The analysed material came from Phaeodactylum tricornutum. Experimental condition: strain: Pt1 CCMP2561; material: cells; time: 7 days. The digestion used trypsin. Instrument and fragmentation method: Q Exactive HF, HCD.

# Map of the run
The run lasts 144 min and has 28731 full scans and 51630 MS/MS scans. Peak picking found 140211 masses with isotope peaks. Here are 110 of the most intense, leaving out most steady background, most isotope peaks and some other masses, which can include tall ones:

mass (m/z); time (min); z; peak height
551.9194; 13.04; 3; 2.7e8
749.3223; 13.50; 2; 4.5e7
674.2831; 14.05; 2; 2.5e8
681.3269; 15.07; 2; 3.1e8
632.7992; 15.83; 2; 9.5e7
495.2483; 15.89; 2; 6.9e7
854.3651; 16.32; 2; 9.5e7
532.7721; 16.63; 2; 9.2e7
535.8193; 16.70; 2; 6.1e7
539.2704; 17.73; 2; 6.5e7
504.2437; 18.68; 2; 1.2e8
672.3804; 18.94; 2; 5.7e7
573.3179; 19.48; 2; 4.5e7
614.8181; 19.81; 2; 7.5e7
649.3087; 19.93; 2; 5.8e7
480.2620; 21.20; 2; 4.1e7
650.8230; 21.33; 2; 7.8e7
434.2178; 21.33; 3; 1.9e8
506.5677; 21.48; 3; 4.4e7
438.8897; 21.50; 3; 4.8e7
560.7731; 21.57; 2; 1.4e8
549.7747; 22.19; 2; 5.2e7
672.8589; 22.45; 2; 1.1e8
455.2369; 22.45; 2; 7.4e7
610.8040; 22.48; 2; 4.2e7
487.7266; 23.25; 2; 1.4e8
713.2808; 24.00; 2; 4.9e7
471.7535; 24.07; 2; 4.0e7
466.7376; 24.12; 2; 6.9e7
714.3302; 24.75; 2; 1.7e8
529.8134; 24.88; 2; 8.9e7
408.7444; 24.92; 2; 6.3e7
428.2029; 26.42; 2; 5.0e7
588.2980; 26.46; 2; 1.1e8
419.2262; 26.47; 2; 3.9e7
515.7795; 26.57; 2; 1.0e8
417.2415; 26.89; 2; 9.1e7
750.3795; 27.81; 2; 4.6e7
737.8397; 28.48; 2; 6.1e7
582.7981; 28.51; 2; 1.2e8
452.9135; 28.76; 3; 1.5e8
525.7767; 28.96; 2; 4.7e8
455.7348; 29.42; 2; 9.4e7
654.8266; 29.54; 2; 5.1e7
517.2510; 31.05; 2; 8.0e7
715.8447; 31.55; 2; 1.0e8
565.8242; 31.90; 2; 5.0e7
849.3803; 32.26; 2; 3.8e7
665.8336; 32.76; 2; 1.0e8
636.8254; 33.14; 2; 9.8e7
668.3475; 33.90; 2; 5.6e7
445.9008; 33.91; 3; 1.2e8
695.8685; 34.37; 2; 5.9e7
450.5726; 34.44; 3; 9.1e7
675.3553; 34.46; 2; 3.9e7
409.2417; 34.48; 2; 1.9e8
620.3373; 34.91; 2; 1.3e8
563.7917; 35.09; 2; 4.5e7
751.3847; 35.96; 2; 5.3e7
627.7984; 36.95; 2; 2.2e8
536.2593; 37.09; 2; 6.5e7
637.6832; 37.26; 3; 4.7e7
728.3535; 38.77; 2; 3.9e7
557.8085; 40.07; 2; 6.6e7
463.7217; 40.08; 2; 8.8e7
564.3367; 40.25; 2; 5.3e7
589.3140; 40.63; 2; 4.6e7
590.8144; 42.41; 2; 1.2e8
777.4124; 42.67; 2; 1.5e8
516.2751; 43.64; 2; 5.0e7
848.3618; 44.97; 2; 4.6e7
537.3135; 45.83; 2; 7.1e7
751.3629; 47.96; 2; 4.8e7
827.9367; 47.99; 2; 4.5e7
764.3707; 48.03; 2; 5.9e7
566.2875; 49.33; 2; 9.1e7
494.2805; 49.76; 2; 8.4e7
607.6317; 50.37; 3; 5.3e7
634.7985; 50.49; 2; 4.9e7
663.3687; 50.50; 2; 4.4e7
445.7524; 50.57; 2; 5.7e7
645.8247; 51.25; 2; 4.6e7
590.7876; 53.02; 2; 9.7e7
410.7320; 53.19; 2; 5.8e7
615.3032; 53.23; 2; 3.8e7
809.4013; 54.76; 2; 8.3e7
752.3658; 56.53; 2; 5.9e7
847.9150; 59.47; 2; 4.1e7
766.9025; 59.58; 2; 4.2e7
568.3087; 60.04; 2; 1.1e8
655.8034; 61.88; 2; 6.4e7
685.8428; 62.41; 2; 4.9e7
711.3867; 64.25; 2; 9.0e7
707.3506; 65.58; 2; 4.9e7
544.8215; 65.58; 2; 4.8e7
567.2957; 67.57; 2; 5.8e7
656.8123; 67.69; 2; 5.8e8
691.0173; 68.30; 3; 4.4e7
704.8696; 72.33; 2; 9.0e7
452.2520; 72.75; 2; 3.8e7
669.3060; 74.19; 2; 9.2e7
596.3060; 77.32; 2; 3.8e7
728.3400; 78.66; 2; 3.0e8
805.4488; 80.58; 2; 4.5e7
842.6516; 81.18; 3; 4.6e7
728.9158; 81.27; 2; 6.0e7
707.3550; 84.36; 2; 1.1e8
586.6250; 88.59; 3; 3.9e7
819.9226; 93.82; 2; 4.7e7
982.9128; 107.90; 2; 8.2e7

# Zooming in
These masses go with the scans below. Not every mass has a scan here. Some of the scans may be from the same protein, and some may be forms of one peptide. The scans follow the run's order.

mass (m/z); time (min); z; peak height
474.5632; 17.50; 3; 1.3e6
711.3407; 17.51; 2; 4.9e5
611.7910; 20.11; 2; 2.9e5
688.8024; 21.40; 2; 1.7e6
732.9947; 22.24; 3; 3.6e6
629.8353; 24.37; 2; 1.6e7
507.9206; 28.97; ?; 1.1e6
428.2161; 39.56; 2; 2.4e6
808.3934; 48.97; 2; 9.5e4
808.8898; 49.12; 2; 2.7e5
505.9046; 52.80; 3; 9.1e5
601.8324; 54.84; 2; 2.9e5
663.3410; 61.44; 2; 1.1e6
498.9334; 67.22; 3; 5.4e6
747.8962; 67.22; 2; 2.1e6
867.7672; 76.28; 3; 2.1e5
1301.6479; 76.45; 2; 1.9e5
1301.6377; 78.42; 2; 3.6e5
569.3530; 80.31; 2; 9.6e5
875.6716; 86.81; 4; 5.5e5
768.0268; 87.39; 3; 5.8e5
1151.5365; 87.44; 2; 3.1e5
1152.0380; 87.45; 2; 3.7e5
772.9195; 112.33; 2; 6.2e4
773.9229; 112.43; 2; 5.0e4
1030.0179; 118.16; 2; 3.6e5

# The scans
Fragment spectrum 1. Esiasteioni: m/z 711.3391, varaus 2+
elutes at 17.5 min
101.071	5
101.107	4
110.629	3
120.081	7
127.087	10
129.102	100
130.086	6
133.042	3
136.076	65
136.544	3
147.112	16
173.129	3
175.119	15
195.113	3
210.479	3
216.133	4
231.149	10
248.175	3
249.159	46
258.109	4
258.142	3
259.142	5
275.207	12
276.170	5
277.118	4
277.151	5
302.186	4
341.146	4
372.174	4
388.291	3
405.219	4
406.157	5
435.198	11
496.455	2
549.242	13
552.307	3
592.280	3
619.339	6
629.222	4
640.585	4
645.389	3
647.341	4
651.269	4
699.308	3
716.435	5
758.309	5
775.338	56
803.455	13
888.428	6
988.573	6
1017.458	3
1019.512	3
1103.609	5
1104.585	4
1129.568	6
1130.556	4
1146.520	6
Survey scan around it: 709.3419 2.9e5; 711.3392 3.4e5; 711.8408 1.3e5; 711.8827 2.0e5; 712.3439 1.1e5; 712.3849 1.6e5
Marked peaks: 101.071 is imm. Q; 101.107 is a1; 120.081 is imm. F; 129.102 is y1-H2O; 130.086 is y1-NH3; 133.042 is imm. C(cam); 147.112 is y1; 248.175 is a2; 258.142 is y2-NH3; 259.142 is b2-NH3; 276.170 is b2; 341.146 is internal-PEN; 372.174 is internal-EEL; 405.219 is b3; 406.157 is internal-FEE; 435.198 is y3; 549.242 is y4; 619.339 is a5; 647.341 is b5; 758.309 is y6-NH3; 775.338 is y6; 888.428 is y7; 1017.458 is y8; 1146.520 is y9
Likeliest peptide: KFEELPENC[+57.0215]QK
Match probability: 99%
Source protein: Adenylosuccinate synthetase (PHATRDRAFT_26256, B7FUM7)

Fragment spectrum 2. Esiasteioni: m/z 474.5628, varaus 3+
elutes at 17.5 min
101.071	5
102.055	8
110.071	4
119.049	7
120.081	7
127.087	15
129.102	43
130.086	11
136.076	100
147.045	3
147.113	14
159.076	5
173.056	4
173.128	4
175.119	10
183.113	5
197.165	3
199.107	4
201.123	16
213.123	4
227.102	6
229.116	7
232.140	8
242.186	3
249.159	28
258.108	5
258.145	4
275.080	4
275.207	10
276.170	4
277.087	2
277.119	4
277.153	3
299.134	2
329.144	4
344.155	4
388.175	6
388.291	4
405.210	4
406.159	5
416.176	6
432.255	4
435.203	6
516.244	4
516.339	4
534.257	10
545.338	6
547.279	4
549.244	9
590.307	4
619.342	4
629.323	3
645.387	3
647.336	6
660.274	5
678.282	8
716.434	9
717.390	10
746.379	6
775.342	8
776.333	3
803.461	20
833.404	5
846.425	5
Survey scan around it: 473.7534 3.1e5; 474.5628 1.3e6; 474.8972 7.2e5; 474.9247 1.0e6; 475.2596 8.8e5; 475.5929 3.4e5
Same neutral mass as scan 1, at another charge and at about the same time. Recurring here: that scan's b2, b3, b5, y1, y3, y4 and y6.
Marked peaks: 101.071 is imm. Q; 102.055 is imm. E; 120.081 is imm. F; 129.102 is y1-H2O; 130.086 is y1-NH3; 147.113 is y1; 258.145 is y2-NH3; 276.170 is b2; 388.175 is y6++; 405.210 is b3; 435.203 is y3; 516.244 is b4-H2O; 534.257 is b4; 549.244 is y4; 619.342 is a5; 629.323 is b5-H2O; 647.336 is b5; 660.274 is y5-H2O; 678.282 is y5; 775.342 is y6
Likeliest peptide: KFEELPENC[+57.0215]QK
Match probability: 99%
Source protein: Adenylosuccinate synthetase (PHATRDRAFT_26256, B7FUM7)

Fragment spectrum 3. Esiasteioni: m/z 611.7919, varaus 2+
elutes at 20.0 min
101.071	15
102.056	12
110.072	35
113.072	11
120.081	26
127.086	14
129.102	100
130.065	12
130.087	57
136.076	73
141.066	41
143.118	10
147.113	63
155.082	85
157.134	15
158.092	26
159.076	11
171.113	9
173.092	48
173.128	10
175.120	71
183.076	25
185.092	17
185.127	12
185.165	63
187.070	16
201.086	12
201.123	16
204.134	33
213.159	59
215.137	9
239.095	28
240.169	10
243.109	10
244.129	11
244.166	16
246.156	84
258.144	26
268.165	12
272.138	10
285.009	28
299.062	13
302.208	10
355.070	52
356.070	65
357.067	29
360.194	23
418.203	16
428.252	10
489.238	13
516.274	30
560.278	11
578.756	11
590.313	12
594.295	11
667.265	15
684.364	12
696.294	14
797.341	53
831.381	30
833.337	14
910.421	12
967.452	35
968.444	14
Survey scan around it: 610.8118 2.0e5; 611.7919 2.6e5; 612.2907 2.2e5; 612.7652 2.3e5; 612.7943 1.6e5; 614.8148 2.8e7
Marked peaks: 136.076 is imm. Y; 141.066 is b2-H2O; 158.092 is y1-NH3; 159.076 is b2; 175.120 is y1; 246.156 is y2; 268.165 is internal-PGI; 418.203 is y4; 696.294 is y6; 797.341 is y7; 910.421 is y8; 967.452 is y9
Likeliest peptide: ASPGITYDGDAR
Match probability: 90%
Source protein: TLDc domain-containing protein (PHATRDRAFT_31652, B7FNZ0)

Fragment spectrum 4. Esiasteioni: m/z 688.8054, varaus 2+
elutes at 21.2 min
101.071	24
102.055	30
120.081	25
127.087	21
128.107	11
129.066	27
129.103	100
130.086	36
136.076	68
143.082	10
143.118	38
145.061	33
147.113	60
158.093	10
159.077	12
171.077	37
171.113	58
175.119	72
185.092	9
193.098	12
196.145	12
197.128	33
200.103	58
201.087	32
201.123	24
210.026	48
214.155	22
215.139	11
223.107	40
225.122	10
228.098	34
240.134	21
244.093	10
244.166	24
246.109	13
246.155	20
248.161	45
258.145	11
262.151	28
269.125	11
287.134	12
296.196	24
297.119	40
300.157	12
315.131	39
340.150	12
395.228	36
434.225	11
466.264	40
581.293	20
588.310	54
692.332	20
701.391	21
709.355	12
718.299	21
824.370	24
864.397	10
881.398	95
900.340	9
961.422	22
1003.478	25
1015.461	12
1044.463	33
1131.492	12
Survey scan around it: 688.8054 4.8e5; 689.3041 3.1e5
Marked peaks: 101.071 is imm. Q; 120.081 is imm. F; 129.103 is y1-H2O; 130.086 is y1-NH3; 136.076 is imm. Y; 145.061 is b2; 147.113 is y1; 228.098 is b3-H2O; 246.109 is b3; 248.161 is y2; 315.131 is b4-H2O; 395.228 is y3; 466.264 is y4; 581.293 is y5; 709.355 is y6; 824.370 is y7; 881.398 is y8; 1044.463 is y9; 1131.492 is y10
Likeliest peptide: SGTSYGDQDAFTK
Match probability: 99%
Source protein: glucose-6-phosphate dehydrogenase (NADP(+)) (PTTT1_LOCUS6540, A0A8J9SF51)

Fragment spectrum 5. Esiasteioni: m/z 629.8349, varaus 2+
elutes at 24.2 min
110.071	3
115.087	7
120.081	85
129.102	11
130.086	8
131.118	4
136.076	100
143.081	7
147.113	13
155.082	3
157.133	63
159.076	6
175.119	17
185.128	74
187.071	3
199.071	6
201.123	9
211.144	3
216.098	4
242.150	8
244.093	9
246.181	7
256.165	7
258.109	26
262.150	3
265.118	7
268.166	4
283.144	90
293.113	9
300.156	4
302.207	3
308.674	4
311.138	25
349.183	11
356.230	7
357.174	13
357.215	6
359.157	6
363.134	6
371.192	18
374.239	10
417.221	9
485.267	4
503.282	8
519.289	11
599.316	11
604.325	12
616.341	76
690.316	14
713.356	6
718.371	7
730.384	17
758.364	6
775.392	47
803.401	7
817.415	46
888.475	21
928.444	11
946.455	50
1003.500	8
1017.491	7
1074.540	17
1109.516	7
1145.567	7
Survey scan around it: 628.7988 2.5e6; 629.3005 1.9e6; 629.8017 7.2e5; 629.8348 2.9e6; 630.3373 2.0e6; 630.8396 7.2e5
Marked peaks: 129.102 is y1-H2O; 130.086 is y1-NH3; 147.113 is y1; 157.133 is a2; 185.128 is b2; 246.181 is y2; 256.165 is b3; 258.109 is internal-AAD; 300.156 is internal-ADL; 356.230 is y3-H2O; 357.174 is internal-EQV; 357.215 is y3-NH3; 359.157 is internal-TEQ; 371.192 is b4; 374.239 is y3; 485.267 is y4-H2O; 503.282 is y4; 604.325 is y5; 718.371 is y6; 758.364 is y7-NH3; 775.392 is y7; 888.475 is y8; 1003.500 is y9; 1074.540 is y10; 1145.567 is y11
Likeliest peptide: LAADLGNTEQVK
Match probability: 99%
Source protein: Uncharacterized protein (PHATRDRAFT_20677, B7G0Q2)
Looks chimeric with: FYESNPGLSSR/2 at m/z 628.80, with 175.119 is y1; 262.150 is y2; 311.138 is b2; 349.183 is y3; 519.289 is y5; 616.341 is y6; 730.384 is y7; 817.415 is y8; 946.455 is y9; 1109.516 is y10

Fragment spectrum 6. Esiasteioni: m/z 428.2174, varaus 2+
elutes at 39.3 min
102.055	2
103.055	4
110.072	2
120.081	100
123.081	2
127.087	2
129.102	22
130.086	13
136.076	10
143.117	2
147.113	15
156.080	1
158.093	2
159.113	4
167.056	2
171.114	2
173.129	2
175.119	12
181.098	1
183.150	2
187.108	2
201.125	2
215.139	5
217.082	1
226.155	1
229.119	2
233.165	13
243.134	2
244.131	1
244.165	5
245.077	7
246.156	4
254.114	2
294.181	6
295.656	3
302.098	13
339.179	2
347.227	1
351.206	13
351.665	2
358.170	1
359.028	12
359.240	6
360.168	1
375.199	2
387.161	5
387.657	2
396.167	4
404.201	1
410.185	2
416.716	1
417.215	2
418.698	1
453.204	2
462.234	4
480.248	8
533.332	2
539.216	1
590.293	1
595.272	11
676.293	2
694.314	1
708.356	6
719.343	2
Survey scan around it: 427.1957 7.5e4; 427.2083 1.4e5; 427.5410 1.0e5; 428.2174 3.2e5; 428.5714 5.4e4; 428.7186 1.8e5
Marked peaks: 102.055 is imm. E; 120.081 is imm. F; 129.102 is y1-H2O; 130.086 is y1-NH3; 147.113 is y1; 201.125 is internal-LD-CO; 217.082 is internal-DE-CO; 229.119 is internal-LD; 233.165 is a2; 245.077 is internal-DE; 294.181 is y2; 302.098 is internal-DEG; 351.206 is y3; 462.234 is y4-H2O; 480.248 is y4; 595.272 is y5; 708.356 is y6
Likeliest peptide: FLDEGFK
Match probability: 99%
Source protein: Uncharacterized protein (PHATRDRAFT_20677, B7G0Q2)

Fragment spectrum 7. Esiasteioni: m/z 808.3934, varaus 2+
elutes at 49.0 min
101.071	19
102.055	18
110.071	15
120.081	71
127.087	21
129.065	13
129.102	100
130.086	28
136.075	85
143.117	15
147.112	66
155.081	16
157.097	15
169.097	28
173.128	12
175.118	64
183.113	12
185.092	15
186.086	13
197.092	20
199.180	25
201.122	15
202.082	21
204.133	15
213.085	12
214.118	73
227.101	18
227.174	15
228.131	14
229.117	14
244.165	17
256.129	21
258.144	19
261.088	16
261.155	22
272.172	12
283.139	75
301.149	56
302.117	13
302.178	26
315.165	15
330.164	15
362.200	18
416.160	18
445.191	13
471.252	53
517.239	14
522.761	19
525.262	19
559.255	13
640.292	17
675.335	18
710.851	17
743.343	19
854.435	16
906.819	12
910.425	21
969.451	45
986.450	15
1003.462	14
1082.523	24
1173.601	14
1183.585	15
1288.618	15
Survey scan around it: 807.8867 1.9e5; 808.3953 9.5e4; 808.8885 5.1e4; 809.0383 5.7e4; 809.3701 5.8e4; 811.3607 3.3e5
Marked peaks: 129.102 is y1-H2O; 130.086 is y1-NH3; 136.075 is imm. Y; 147.112 is y1; 197.092 is b2-NH3; 214.118 is b2; 261.155 is y2; 283.139 is b3-H2O; 301.149 is b3; 330.164 is internal-TID; 362.200 is y3; 445.191 is internal-DTID; 525.262 is y4; 640.292 is y5; 743.343 is b7-H2O; 969.451 is y8; 1082.523 is y9; 1183.585 is y10
Likeliest peptide: VNSMTIDTIDYTNK at M+1
Match probability: 99%
Source protein: Adenylosuccinate synthetase (PHATRDRAFT_26256, B7FUM7)

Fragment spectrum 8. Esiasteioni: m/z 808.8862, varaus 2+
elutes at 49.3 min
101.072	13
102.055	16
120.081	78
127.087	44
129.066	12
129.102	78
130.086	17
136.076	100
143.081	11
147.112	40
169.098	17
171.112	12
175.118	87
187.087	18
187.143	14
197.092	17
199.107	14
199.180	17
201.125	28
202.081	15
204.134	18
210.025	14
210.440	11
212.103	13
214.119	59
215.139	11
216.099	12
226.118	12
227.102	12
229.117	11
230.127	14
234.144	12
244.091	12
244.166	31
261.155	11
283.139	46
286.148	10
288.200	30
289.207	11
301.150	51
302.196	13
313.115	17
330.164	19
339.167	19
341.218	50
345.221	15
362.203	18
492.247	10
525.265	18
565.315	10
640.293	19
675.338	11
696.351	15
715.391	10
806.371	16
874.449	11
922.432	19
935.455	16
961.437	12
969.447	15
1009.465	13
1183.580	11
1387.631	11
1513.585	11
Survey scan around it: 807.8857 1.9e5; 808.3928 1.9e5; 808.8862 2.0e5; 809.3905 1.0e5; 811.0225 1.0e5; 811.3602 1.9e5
Marked peaks: 129.102 is y1-H2O; 130.086 is y1-NH3; 136.076 is imm. Y; 147.112 is y1; 197.092 is b2-NH3; 214.119 is b2; 261.155 is y2; 283.139 is b3-H2O; 301.150 is b3; 330.164 is internal-TID; 362.203 is y3; 525.265 is y4; 640.293 is y5; 969.447 is y8; 1183.580 is y10
Likeliest peptide: VNSMTIDTIDYTNK at M+2
Match probability: 99%
Source protein: Adenylosuccinate synthetase (PHATRDRAFT_26256, B7FUM7)

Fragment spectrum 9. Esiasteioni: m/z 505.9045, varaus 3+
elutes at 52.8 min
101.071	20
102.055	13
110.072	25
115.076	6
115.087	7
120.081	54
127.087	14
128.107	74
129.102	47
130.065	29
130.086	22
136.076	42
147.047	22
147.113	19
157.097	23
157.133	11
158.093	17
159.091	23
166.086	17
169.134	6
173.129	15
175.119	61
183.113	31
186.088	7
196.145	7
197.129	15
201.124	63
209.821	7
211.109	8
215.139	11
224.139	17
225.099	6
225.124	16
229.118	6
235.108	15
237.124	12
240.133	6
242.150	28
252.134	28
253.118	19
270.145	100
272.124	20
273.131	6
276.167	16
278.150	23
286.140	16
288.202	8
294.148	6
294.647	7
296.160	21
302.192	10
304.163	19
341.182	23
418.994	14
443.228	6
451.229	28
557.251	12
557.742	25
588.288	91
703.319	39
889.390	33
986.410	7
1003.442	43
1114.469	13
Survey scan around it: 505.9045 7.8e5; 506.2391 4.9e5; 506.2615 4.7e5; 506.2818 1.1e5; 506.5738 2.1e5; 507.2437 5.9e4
Marked peaks: 101.071 is imm. Q; 102.055 is imm. E; 110.072 is imm. H; 120.081 is imm. F; 129.102 is a2; 157.097 is b2; 158.093 is y1-NH3; 159.091 is imm. W; 175.119 is y1; 201.124 is internal-DL-CO; 229.118 is internal-DL; 242.150 is internal-LQ; 272.124 is b3; 286.140 is y4-NH3++; 294.647 is y4++; 304.163 is y2; 451.229 is y3; 557.251 is y8-H2O++; 557.742 is y8-NH3++; 588.288 is y4; 703.319 is y5; 889.390 is y6; 986.410 is y7-NH3; 1003.442 is y7; 1114.469 is y8-NH3
Likeliest peptide: VGDLQNWDHFER
Match probability: 99%
Source protein: Adenylosuccinate synthetase (PHATRDRAFT_26256, B7FUM7)

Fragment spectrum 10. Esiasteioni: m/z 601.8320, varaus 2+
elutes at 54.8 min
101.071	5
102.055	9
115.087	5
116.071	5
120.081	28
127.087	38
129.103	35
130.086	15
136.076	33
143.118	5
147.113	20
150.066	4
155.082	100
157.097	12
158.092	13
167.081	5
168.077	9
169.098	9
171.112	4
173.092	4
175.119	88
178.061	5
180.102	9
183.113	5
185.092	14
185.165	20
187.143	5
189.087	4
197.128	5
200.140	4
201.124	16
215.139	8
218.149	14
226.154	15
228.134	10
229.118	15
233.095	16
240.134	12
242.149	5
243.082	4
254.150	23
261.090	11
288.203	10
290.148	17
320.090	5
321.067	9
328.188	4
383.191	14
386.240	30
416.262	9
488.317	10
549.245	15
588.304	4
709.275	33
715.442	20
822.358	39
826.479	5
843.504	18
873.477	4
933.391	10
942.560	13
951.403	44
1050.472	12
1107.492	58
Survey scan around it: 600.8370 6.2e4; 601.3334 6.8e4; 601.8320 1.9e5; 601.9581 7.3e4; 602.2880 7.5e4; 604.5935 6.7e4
Marked peaks: 101.071 is imm. Q; 102.055 is a1; 158.092 is y1-NH3; 175.119 is y1; 233.095 is a2; 243.082 is b2-H2O; 261.090 is b2; 288.203 is y2; 488.317 is y4; 715.442 is y6; 826.479 is y7-NH3; 843.504 is y7; 942.560 is y8
Likeliest peptide: EMVQNLTVLR
Match probability: 99%
Source protein: glucose-6-phosphate dehydrogenase (NADP(+)) (PTTT1_LOCUS6540, A0A8J9SF51)

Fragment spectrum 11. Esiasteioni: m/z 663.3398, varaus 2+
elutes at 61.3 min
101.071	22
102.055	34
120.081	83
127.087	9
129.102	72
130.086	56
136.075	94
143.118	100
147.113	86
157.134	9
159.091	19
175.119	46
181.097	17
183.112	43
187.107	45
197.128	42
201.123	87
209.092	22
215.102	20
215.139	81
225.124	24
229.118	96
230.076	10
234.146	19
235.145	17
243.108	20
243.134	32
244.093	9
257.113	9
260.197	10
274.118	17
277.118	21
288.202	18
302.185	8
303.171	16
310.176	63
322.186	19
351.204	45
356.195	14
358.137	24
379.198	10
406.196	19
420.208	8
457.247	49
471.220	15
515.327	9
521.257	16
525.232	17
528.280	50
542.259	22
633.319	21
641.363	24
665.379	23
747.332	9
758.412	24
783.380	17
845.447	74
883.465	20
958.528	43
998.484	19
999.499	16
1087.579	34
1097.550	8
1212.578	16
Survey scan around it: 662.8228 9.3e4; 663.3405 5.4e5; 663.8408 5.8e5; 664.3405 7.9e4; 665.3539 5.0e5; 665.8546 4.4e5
Marked peaks: 101.071 is imm. Q; 120.081 is imm. F; 129.102 is y1-H2O; 130.086 is y1-NH3; 136.075 is imm. Y; 147.113 is y1; 201.123 is a2; 229.118 is b2; 310.176 is y2; 356.195 is internal-NQL; 358.137 is internal-DNQ; 457.247 is y3; 471.220 is internal-DNQL; 528.280 is y4; 641.363 is y5; 883.465 is y7; 998.484 is y8; 1097.550 is y9; 1212.578 is y10
Likeliest peptide: IDVDNQLAFYK
Match probability: 99%
Source protein: Adenylosuccinate synthetase (PHATRDRAFT_26256, B7FUM7)

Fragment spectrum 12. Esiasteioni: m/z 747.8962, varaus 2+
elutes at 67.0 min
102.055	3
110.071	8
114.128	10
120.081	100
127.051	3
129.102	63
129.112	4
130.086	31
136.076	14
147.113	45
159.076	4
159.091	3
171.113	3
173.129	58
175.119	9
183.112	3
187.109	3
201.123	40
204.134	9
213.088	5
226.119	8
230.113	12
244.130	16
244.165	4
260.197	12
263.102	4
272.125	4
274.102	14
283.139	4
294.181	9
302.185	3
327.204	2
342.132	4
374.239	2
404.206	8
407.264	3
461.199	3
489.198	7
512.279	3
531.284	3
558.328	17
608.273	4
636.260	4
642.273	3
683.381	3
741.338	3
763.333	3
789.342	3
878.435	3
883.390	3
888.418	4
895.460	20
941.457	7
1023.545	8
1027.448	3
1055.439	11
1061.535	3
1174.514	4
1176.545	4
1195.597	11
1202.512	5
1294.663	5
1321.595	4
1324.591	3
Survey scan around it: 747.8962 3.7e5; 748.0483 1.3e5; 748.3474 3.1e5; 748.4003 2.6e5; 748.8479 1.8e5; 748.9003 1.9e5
Marked peaks: 102.055 is imm. E; 120.081 is imm. F; 129.102 is y1-H2O; 130.086 is y1-NH3; 147.113 is y1; 173.129 is a2; 183.112 is b2-H2O; 201.123 is b2; 213.088 is internal-PD; 244.130 is internal-DK; 260.197 is y2; 272.125 is internal-VGD; 342.132 is internal-PDE; 407.264 is y3; 489.198 is internal-PDEF; 512.279 is y8++; 683.381 is y5; 878.435 is y7-NH3; 895.460 is y7; 941.457 is b9; 1023.545 is y8; 1195.597 is y10; 1294.663 is y11
Likeliest peptide: SLVGDKPDEFFLK
Match probability: 99%
Source protein: Uncharacterized protein (PHATRDRAFT_20677, B7G0Q2)

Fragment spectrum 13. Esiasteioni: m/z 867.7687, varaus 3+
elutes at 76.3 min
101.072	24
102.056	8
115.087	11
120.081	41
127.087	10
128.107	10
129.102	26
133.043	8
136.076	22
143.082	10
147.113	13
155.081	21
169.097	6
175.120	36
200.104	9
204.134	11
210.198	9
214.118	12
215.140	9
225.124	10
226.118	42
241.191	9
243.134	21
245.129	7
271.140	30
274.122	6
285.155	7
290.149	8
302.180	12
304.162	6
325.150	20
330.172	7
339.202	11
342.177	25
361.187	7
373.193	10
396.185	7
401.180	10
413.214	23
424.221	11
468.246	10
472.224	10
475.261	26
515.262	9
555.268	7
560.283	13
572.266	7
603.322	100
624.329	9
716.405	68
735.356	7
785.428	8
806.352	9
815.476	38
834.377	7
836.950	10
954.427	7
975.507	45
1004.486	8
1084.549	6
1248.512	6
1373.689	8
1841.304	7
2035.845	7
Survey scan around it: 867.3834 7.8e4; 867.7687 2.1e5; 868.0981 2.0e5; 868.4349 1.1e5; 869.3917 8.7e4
Marked peaks: 101.072 is imm. Q; 102.056 is imm. E; 115.087 is a2; 120.081 is imm. F; 133.043 is imm. C(cam); 143.082 is b2; 175.120 is y1; 200.104 is internal-AQ; 215.140 is internal-LE-CO; 225.124 is internal-LE-H2O; 226.118 is internal-PQ; 243.134 is internal-LE; 245.129 is internal-FP; 271.140 is b3; 274.122 is internal-LC[+57.0215]; 285.155 is internal-GNL; 290.149 is internal-AAF; 325.150 is b4-NH3; 339.202 is internal-PQL; 342.177 is b4; 373.193 is internal-LC[+57.0215]V; 396.185 is b5-NH3; 413.214 is b5; 468.246 is internal-PQLE; 475.261 is y5; 560.283 is b6; 603.322 is y7; 716.405 is y8; 815.476 is y9; 975.507 is y10; 1373.689 is y15
Likeliest peptide: AAQAAFPQLESNGGGNLC[+57.0215]VIGAGAATR
Match probability: 90%
Source protein: Uncharacterized protein (PHATRDRAFT_20677, B7G0Q2)

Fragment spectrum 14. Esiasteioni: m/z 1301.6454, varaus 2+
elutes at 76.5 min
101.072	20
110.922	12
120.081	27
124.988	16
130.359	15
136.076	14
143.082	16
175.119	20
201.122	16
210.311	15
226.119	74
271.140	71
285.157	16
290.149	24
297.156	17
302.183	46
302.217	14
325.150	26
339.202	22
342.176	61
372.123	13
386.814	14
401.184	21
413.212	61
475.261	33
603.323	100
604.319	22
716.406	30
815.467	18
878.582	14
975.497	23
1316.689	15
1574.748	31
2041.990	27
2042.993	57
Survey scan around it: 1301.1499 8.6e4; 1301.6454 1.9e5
Marked peaks: 101.072 is imm. Q; 120.081 is imm. F; 143.082 is b2; 175.119 is y1; 226.119 is internal-PQ; 271.140 is b3; 285.157 is internal-GNL; 290.149 is internal-AAF; 325.150 is b4-NH3; 339.202 is internal-PQL; 342.176 is b4; 413.212 is b5; 475.261 is y5; 603.323 is y7; 716.406 is y8; 815.467 is y9; 975.497 is y10; 1316.689 is y14; 1574.748 is y17; 2041.990 is y21; 2042.993 is y21 isotope
Likeliest peptide: AAQAAFPQLESNGGGNLC[+57.0215]VIGAGAATR at M+1
Match probability: 80%
Other candidates: AAQAAFPQ[+0.9840]LESNGGGNLC[+57.0215]VIGAGAATR [10%]; AAQAAFPQLESN[+0.9840]GGGNLC[+57.0215]VIGAGAATR [5%]
A deamidated peptide is hard to tell from a heavier isotope of the unmodified one.
Source protein: Uncharacterized protein (PHATRDRAFT_20677, B7G0Q2)

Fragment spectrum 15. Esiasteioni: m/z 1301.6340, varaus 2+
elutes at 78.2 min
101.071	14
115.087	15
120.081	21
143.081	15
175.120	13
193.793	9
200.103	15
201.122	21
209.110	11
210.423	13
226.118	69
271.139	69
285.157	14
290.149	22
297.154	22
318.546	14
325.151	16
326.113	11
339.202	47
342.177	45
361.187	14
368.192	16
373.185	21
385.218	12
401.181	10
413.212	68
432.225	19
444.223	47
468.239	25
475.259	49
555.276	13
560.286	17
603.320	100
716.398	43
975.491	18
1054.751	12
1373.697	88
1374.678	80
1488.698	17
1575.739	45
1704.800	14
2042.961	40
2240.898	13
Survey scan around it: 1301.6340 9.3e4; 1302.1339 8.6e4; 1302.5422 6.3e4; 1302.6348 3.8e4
Relative to scan 13, this peptide measures about 0.97 Da heavier. Shared peaks include that scan's b5, b6, y1, y5, y7, y8, y10 and y15.
Marked peaks: 101.071 is imm. Q; 115.087 is a2; 120.081 is imm. F; 143.081 is b2; 175.120 is y1; 200.103 is internal-AQ; 226.118 is internal-PQ; 271.139 is b3; 290.149 is internal-AAF; 325.151 is b4-NH3; 339.202 is internal-PQL; 342.177 is b4; 373.185 is internal-FPQ; 385.218 is a5; 413.212 is b5; 444.223 is internal-AFPQ; 475.259 is y5; 555.276 is internal-PQLES; 560.286 is b6; 603.320 is y7; 716.398 is y8; 975.491 is y10; 1373.697 is y15; 1488.698 is y16; 1575.739 is y17; 1704.800 is y18; 2042.961 is y21
Likeliest peptide: AAQAAFPQLESN[+0.9840]GGGNLC[+57.0215]VIGAGAATR
Match probability: 80%
Other candidates: AAQAAFPQLESNGGGN[+0.9840]LC[+57.0215]VIGAGAATR [10%]
The fragments leave the site open.
Source protein: Uncharacterized protein (PHATRDRAFT_20677, B7G0Q2)

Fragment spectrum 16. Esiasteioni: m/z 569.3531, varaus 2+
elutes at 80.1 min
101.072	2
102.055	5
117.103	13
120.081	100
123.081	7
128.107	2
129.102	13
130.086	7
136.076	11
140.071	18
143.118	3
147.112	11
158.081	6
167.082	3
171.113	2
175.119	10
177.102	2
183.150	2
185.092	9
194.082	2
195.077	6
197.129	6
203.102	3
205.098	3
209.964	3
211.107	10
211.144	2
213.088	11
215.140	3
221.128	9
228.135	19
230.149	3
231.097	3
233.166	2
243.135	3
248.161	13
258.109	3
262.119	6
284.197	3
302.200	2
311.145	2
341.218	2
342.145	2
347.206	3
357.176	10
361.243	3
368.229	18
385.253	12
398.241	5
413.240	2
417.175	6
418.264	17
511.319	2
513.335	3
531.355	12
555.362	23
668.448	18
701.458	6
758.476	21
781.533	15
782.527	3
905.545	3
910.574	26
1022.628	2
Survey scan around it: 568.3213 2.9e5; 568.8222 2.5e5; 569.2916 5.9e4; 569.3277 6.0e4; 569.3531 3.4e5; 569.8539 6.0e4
Marked peaks: 101.072 is imm. Q; 102.055 is imm. E; 175.119 is y1; 211.107 is b2-NH3; 228.135 is b2; 284.197 is internal-LLG; 357.176 is b3; 368.229 is y3-NH3; 385.253 is y3; 413.240 is internal-ELLG; 555.362 is y5; 668.448 is y6; 781.533 is y7; 910.574 is y8
Likeliest peptide: VQELLGIPIR
Match probability: 99%
Source protein: Adenylosuccinate synthetase (PHATRDRAFT_26256, B7FUM7)

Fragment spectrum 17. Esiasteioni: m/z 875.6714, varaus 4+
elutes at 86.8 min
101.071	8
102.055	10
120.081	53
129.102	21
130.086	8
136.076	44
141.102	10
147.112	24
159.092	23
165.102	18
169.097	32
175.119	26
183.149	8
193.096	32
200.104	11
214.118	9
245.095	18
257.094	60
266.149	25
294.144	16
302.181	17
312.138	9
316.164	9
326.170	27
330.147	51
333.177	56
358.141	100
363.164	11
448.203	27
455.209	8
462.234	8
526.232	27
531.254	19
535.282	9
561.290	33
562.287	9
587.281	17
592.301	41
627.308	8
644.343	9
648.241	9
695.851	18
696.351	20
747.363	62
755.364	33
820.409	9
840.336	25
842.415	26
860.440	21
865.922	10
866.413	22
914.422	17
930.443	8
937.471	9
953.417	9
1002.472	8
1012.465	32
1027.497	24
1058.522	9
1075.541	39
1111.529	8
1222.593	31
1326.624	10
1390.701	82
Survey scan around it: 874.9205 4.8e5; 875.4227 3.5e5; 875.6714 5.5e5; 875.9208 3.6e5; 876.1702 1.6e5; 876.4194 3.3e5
Marked peaks: 101.071 is imm. Q; 102.055 is imm. E; 120.081 is imm. F; 129.102 is a2; 136.076 is imm. Y; 175.119 is y1; 326.170 is internal-PLD; 455.209 is internal-PLDE; 535.282 is y5; 587.281 is b6; 592.301 is y6; 755.364 is y7; 914.422 is b9; 930.443 is y18++; 1012.465 is y10; 1027.497 is b10; 1111.529 is y11; 1326.624 is y13
Likeliest peptide: VGEGPFPTELPLDEGTPGEHLSQVGAEYGTTTGR at M+1
Match probability: 90%
Source protein: Adenylosuccinate synthetase (PHATRDRAFT_26256, B7FUM7)

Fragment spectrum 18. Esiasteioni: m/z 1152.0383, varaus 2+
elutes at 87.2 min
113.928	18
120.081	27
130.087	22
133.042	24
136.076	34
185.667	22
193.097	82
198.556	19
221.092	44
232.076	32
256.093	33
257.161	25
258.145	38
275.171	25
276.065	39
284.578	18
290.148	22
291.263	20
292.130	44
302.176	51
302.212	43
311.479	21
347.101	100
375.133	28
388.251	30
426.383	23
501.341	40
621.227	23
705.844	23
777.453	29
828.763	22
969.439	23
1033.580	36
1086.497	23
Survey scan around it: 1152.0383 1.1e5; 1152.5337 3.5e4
Marked peaks: 120.081 is imm. F; 130.087 is y1-NH3; 133.042 is imm. C(cam); 136.076 is imm. Y; 193.097 is a2; 221.092 is b2; 232.076 is internal-AC[+57.0215]; 257.161 is y2-H2O; 258.145 is y2-NH3; 275.171 is y2; 276.065 is internal-C[+57.0215]D; 290.148 is internal-AAF; 292.130 is b3; 347.101 is internal-AC[+57.0215]D; 375.133 is internal-C[+57.0215]DV; 388.251 is y3; 501.341 is y4; 777.453 is y6; 1033.580 is y9
Likeliest peptide: GYAC[+57.0215]DVTSDNSVNAAFELIQK at M+1
Match probability: 90%
Source protein: Uncharacterized protein (PHATRDRAFT_20677, B7G0Q2)

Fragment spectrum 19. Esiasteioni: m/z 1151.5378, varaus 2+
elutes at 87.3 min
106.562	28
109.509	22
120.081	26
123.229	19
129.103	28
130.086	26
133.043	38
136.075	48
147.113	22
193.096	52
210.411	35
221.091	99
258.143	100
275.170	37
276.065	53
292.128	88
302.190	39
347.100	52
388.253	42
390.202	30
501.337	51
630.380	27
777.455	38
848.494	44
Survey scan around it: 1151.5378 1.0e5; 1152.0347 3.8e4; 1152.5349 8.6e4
Marked peaks: 120.081 is imm. F; 129.103 is y1-H2O; 130.086 is y1-NH3; 133.043 is imm. C(cam); 136.075 is imm. Y; 147.113 is y1; 193.096 is a2; 221.091 is b2; 258.143 is y2-NH3; 275.170 is y2; 276.065 is internal-C[+57.0215]D; 292.128 is b3; 347.100 is internal-AC[+57.0215]D; 388.253 is y3; 390.202 is internal-FEL; 501.337 is y4; 630.380 is y5; 777.455 is y6; 848.494 is y7
Likeliest peptide: GYAC[+57.0215]DVTSDNSVNAAFELIQK
Match probability: 90%
Source protein: Uncharacterized protein (PHATRDRAFT_20677, B7G0Q2)

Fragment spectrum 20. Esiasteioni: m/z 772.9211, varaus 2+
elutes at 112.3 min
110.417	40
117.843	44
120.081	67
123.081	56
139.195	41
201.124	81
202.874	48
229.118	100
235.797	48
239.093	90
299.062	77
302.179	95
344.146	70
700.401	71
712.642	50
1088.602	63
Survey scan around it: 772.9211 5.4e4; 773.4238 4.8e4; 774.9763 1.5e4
Marked peaks: 120.081 is imm. F; 201.124 is a2; 229.118 is b2; 344.146 is b3; 700.401 is y6; 1088.602 is y9
Likeliest peptide: DLDIQFLPDSIIR
Match probability: 90%
Source protein: Ycf89 (ycf89, A0A6B9XSG1)

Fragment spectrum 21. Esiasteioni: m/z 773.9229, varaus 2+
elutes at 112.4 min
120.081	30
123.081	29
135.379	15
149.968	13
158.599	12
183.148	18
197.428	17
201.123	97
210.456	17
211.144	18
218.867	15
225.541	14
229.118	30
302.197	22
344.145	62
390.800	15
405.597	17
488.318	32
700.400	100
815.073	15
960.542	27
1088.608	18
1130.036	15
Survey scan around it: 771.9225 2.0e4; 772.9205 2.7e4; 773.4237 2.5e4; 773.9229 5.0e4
Marked peaks: 120.081 is imm. F; 183.148 is internal-LP-CO; 201.123 is a2; 211.144 is internal-LP; 229.118 is b2; 344.145 is b3; 488.318 is y4; 700.400 is y6; 960.542 is y8; 1088.608 is y9
Likeliest peptide: DLDIQFLPDSIIR at M+2
Match probability: 99%
Source protein: Ycf89 (ycf89, A0A6B9XSG1)

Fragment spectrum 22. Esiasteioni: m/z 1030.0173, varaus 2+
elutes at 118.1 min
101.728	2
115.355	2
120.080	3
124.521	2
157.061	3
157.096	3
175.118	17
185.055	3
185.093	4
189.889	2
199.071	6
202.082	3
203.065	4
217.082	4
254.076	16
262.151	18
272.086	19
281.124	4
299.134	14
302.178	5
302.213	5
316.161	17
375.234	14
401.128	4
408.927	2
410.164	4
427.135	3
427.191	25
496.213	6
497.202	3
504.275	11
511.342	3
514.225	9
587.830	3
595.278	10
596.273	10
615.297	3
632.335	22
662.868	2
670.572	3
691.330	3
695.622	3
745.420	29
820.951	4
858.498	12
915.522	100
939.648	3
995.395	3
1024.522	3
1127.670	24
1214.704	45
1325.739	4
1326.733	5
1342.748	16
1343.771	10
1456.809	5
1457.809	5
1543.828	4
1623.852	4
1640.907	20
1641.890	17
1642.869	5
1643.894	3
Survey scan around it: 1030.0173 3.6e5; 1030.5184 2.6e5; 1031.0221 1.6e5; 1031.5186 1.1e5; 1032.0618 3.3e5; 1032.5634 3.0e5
Marked peaks: 157.096 is internal-PS-CO; 175.118 is y1; 185.055 is b2-H2O; 185.093 is internal-PS; 199.071 is internal-SE-H2O; 202.082 is internal-SN; 203.065 is b2; 217.082 is internal-SE; 262.151 is y2; 272.086 is b3-H2O; 281.124 is internal-PSN-H2O; 299.134 is internal-PSN; 375.234 is y3; 401.128 is b4-H2O; 427.191 is internal-PSNQ; 504.275 is y4; 514.225 is internal-PSNQS; 632.335 is y5; 745.420 is y6; 820.951 is y15++; 858.498 is y7; 915.522 is y8; 1127.670 is y10; 1214.704 is y11; 1325.739 is y12-NH3; 1326.733 is y12-NH3 isotope; 1342.748 is y12; 1456.809 is y13; 1457.809 is y13 isotope; 1543.828 is y14; 1623.852 is y15-NH3; 1640.907 is y15
Likeliest peptide: DSSEPSNQSVIGLLQELSR
Match probability: 99%
Source protein: Adenylosuccinate synthetase (PHATRDRAFT_26256, B7FUM7)

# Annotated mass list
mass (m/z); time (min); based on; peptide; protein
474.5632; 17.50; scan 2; KFEELPENC[+57.0215]QK; PHATRDRAFT_26256
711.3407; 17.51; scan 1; KFEELPENC[+57.0215]QK; PHATRDRAFT_26256
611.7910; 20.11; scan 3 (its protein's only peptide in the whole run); ASPGITYDGDAR; TLDc domain-containing protein (B7FNZ0) (rests on one peptide)
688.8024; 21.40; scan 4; SGTSYGDQDAFTK; glucose-6-phosphate dehydrogenase (NADP(+)) (A0A8J9SF51)
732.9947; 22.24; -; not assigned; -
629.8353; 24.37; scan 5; LAADLGNTEQVK; Uncharacterized protein (B7G0Q2)
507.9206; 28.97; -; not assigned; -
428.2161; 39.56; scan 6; FLDEGFK; Uncharacterized protein (B7G0Q2)
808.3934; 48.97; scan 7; VNSMTIDTIDYTNK at M+1; PHATRDRAFT_26256
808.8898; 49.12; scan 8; VNSMTIDTIDYTNK at M+2; PHATRDRAFT_26256
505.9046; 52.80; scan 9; VGDLQNWDHFER; PHATRDRAFT_26256
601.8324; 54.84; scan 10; EMVQNLTVLR; glucose-6-phosphate dehydrogenase (NADP(+)) (A0A8J9SF51)
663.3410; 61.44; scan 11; IDVDNQLAFYK; PHATRDRAFT_26256
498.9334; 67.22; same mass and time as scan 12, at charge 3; SLVGDKPDEFFLK; Uncharacterized protein (B7G0Q2)
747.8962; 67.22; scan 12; SLVGDKPDEFFLK; Uncharacterized protein (B7G0Q2)
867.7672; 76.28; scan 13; AAQAAFPQLESNGGGNLC[+57.0215]VIGAGAATR; Uncharacterized protein (B7G0Q2)
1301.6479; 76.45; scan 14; AAQAAFPQLESNGGGNLC[+57.0215]VIGAGAATR at M+1 (uncertain); Uncharacterized protein (B7G0Q2)
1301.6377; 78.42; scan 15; AAQAAFPQLESN[+0.9840]GGGNLC[+57.0215]VIGAGAATR (site uncertain); Uncharacterized protein (B7G0Q2)
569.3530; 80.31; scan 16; VQELLGIPIR; PHATRDRAFT_26256
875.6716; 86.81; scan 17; VGEGPFPTELPLDEGTPGEHLSQVGAEYGTTTGR at M+1; PHATRDRAFT_26256
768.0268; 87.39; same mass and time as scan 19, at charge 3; GYAC[+57.0215]DVTSDNSVNAAFELIQK; Uncharacterized protein (B7G0Q2)
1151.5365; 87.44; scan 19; GYAC[+57.0215]DVTSDNSVNAAFELIQK; Uncharacterized protein (B7G0Q2)
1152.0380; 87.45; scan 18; GYAC[+57.0215]DVTSDNSVNAAFELIQK at M+1; Uncharacterized protein (B7G0Q2)
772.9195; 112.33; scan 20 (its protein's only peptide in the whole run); DLDIQFLPDSIIR; ycf89 (rests on one peptide)
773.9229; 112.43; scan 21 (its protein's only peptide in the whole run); DLDIQFLPDSIIR at M+2; ycf89 (rests on one peptide)
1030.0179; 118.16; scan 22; DSSEPSNQSVIGLLQELSR; PHATRDRAFT_26256

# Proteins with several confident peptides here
- Scans 1, 2, 7, 8, 9, 11, 16, 17 and 22: 7 peptides of Adenylosuccinate synthetase (PHATRDRAFT_26256, B7FUM7). These scans cover residues 42-60, 238-249, 267-277, 283-296, 359-392, 475-485 and 490-499 of its 526 residues.
- Scans 4 and 10: 2 peptides of glucose-6-phosphate dehydrogenase (NADP(+)) (PTTT1_LOCUS6540, A0A8J9SF51). These scans cover residues 111-123 and 215-224 of its 266 residues.
- Scans 5, 6, 12, 13, 14, 15, 18 and 19: 5 peptides of Uncharacterized protein (PHATRDRAFT_20677, B7G0Q2). These scans cover residues 23-29, 43-75, 117-143 and 192-204 of its 236 residues.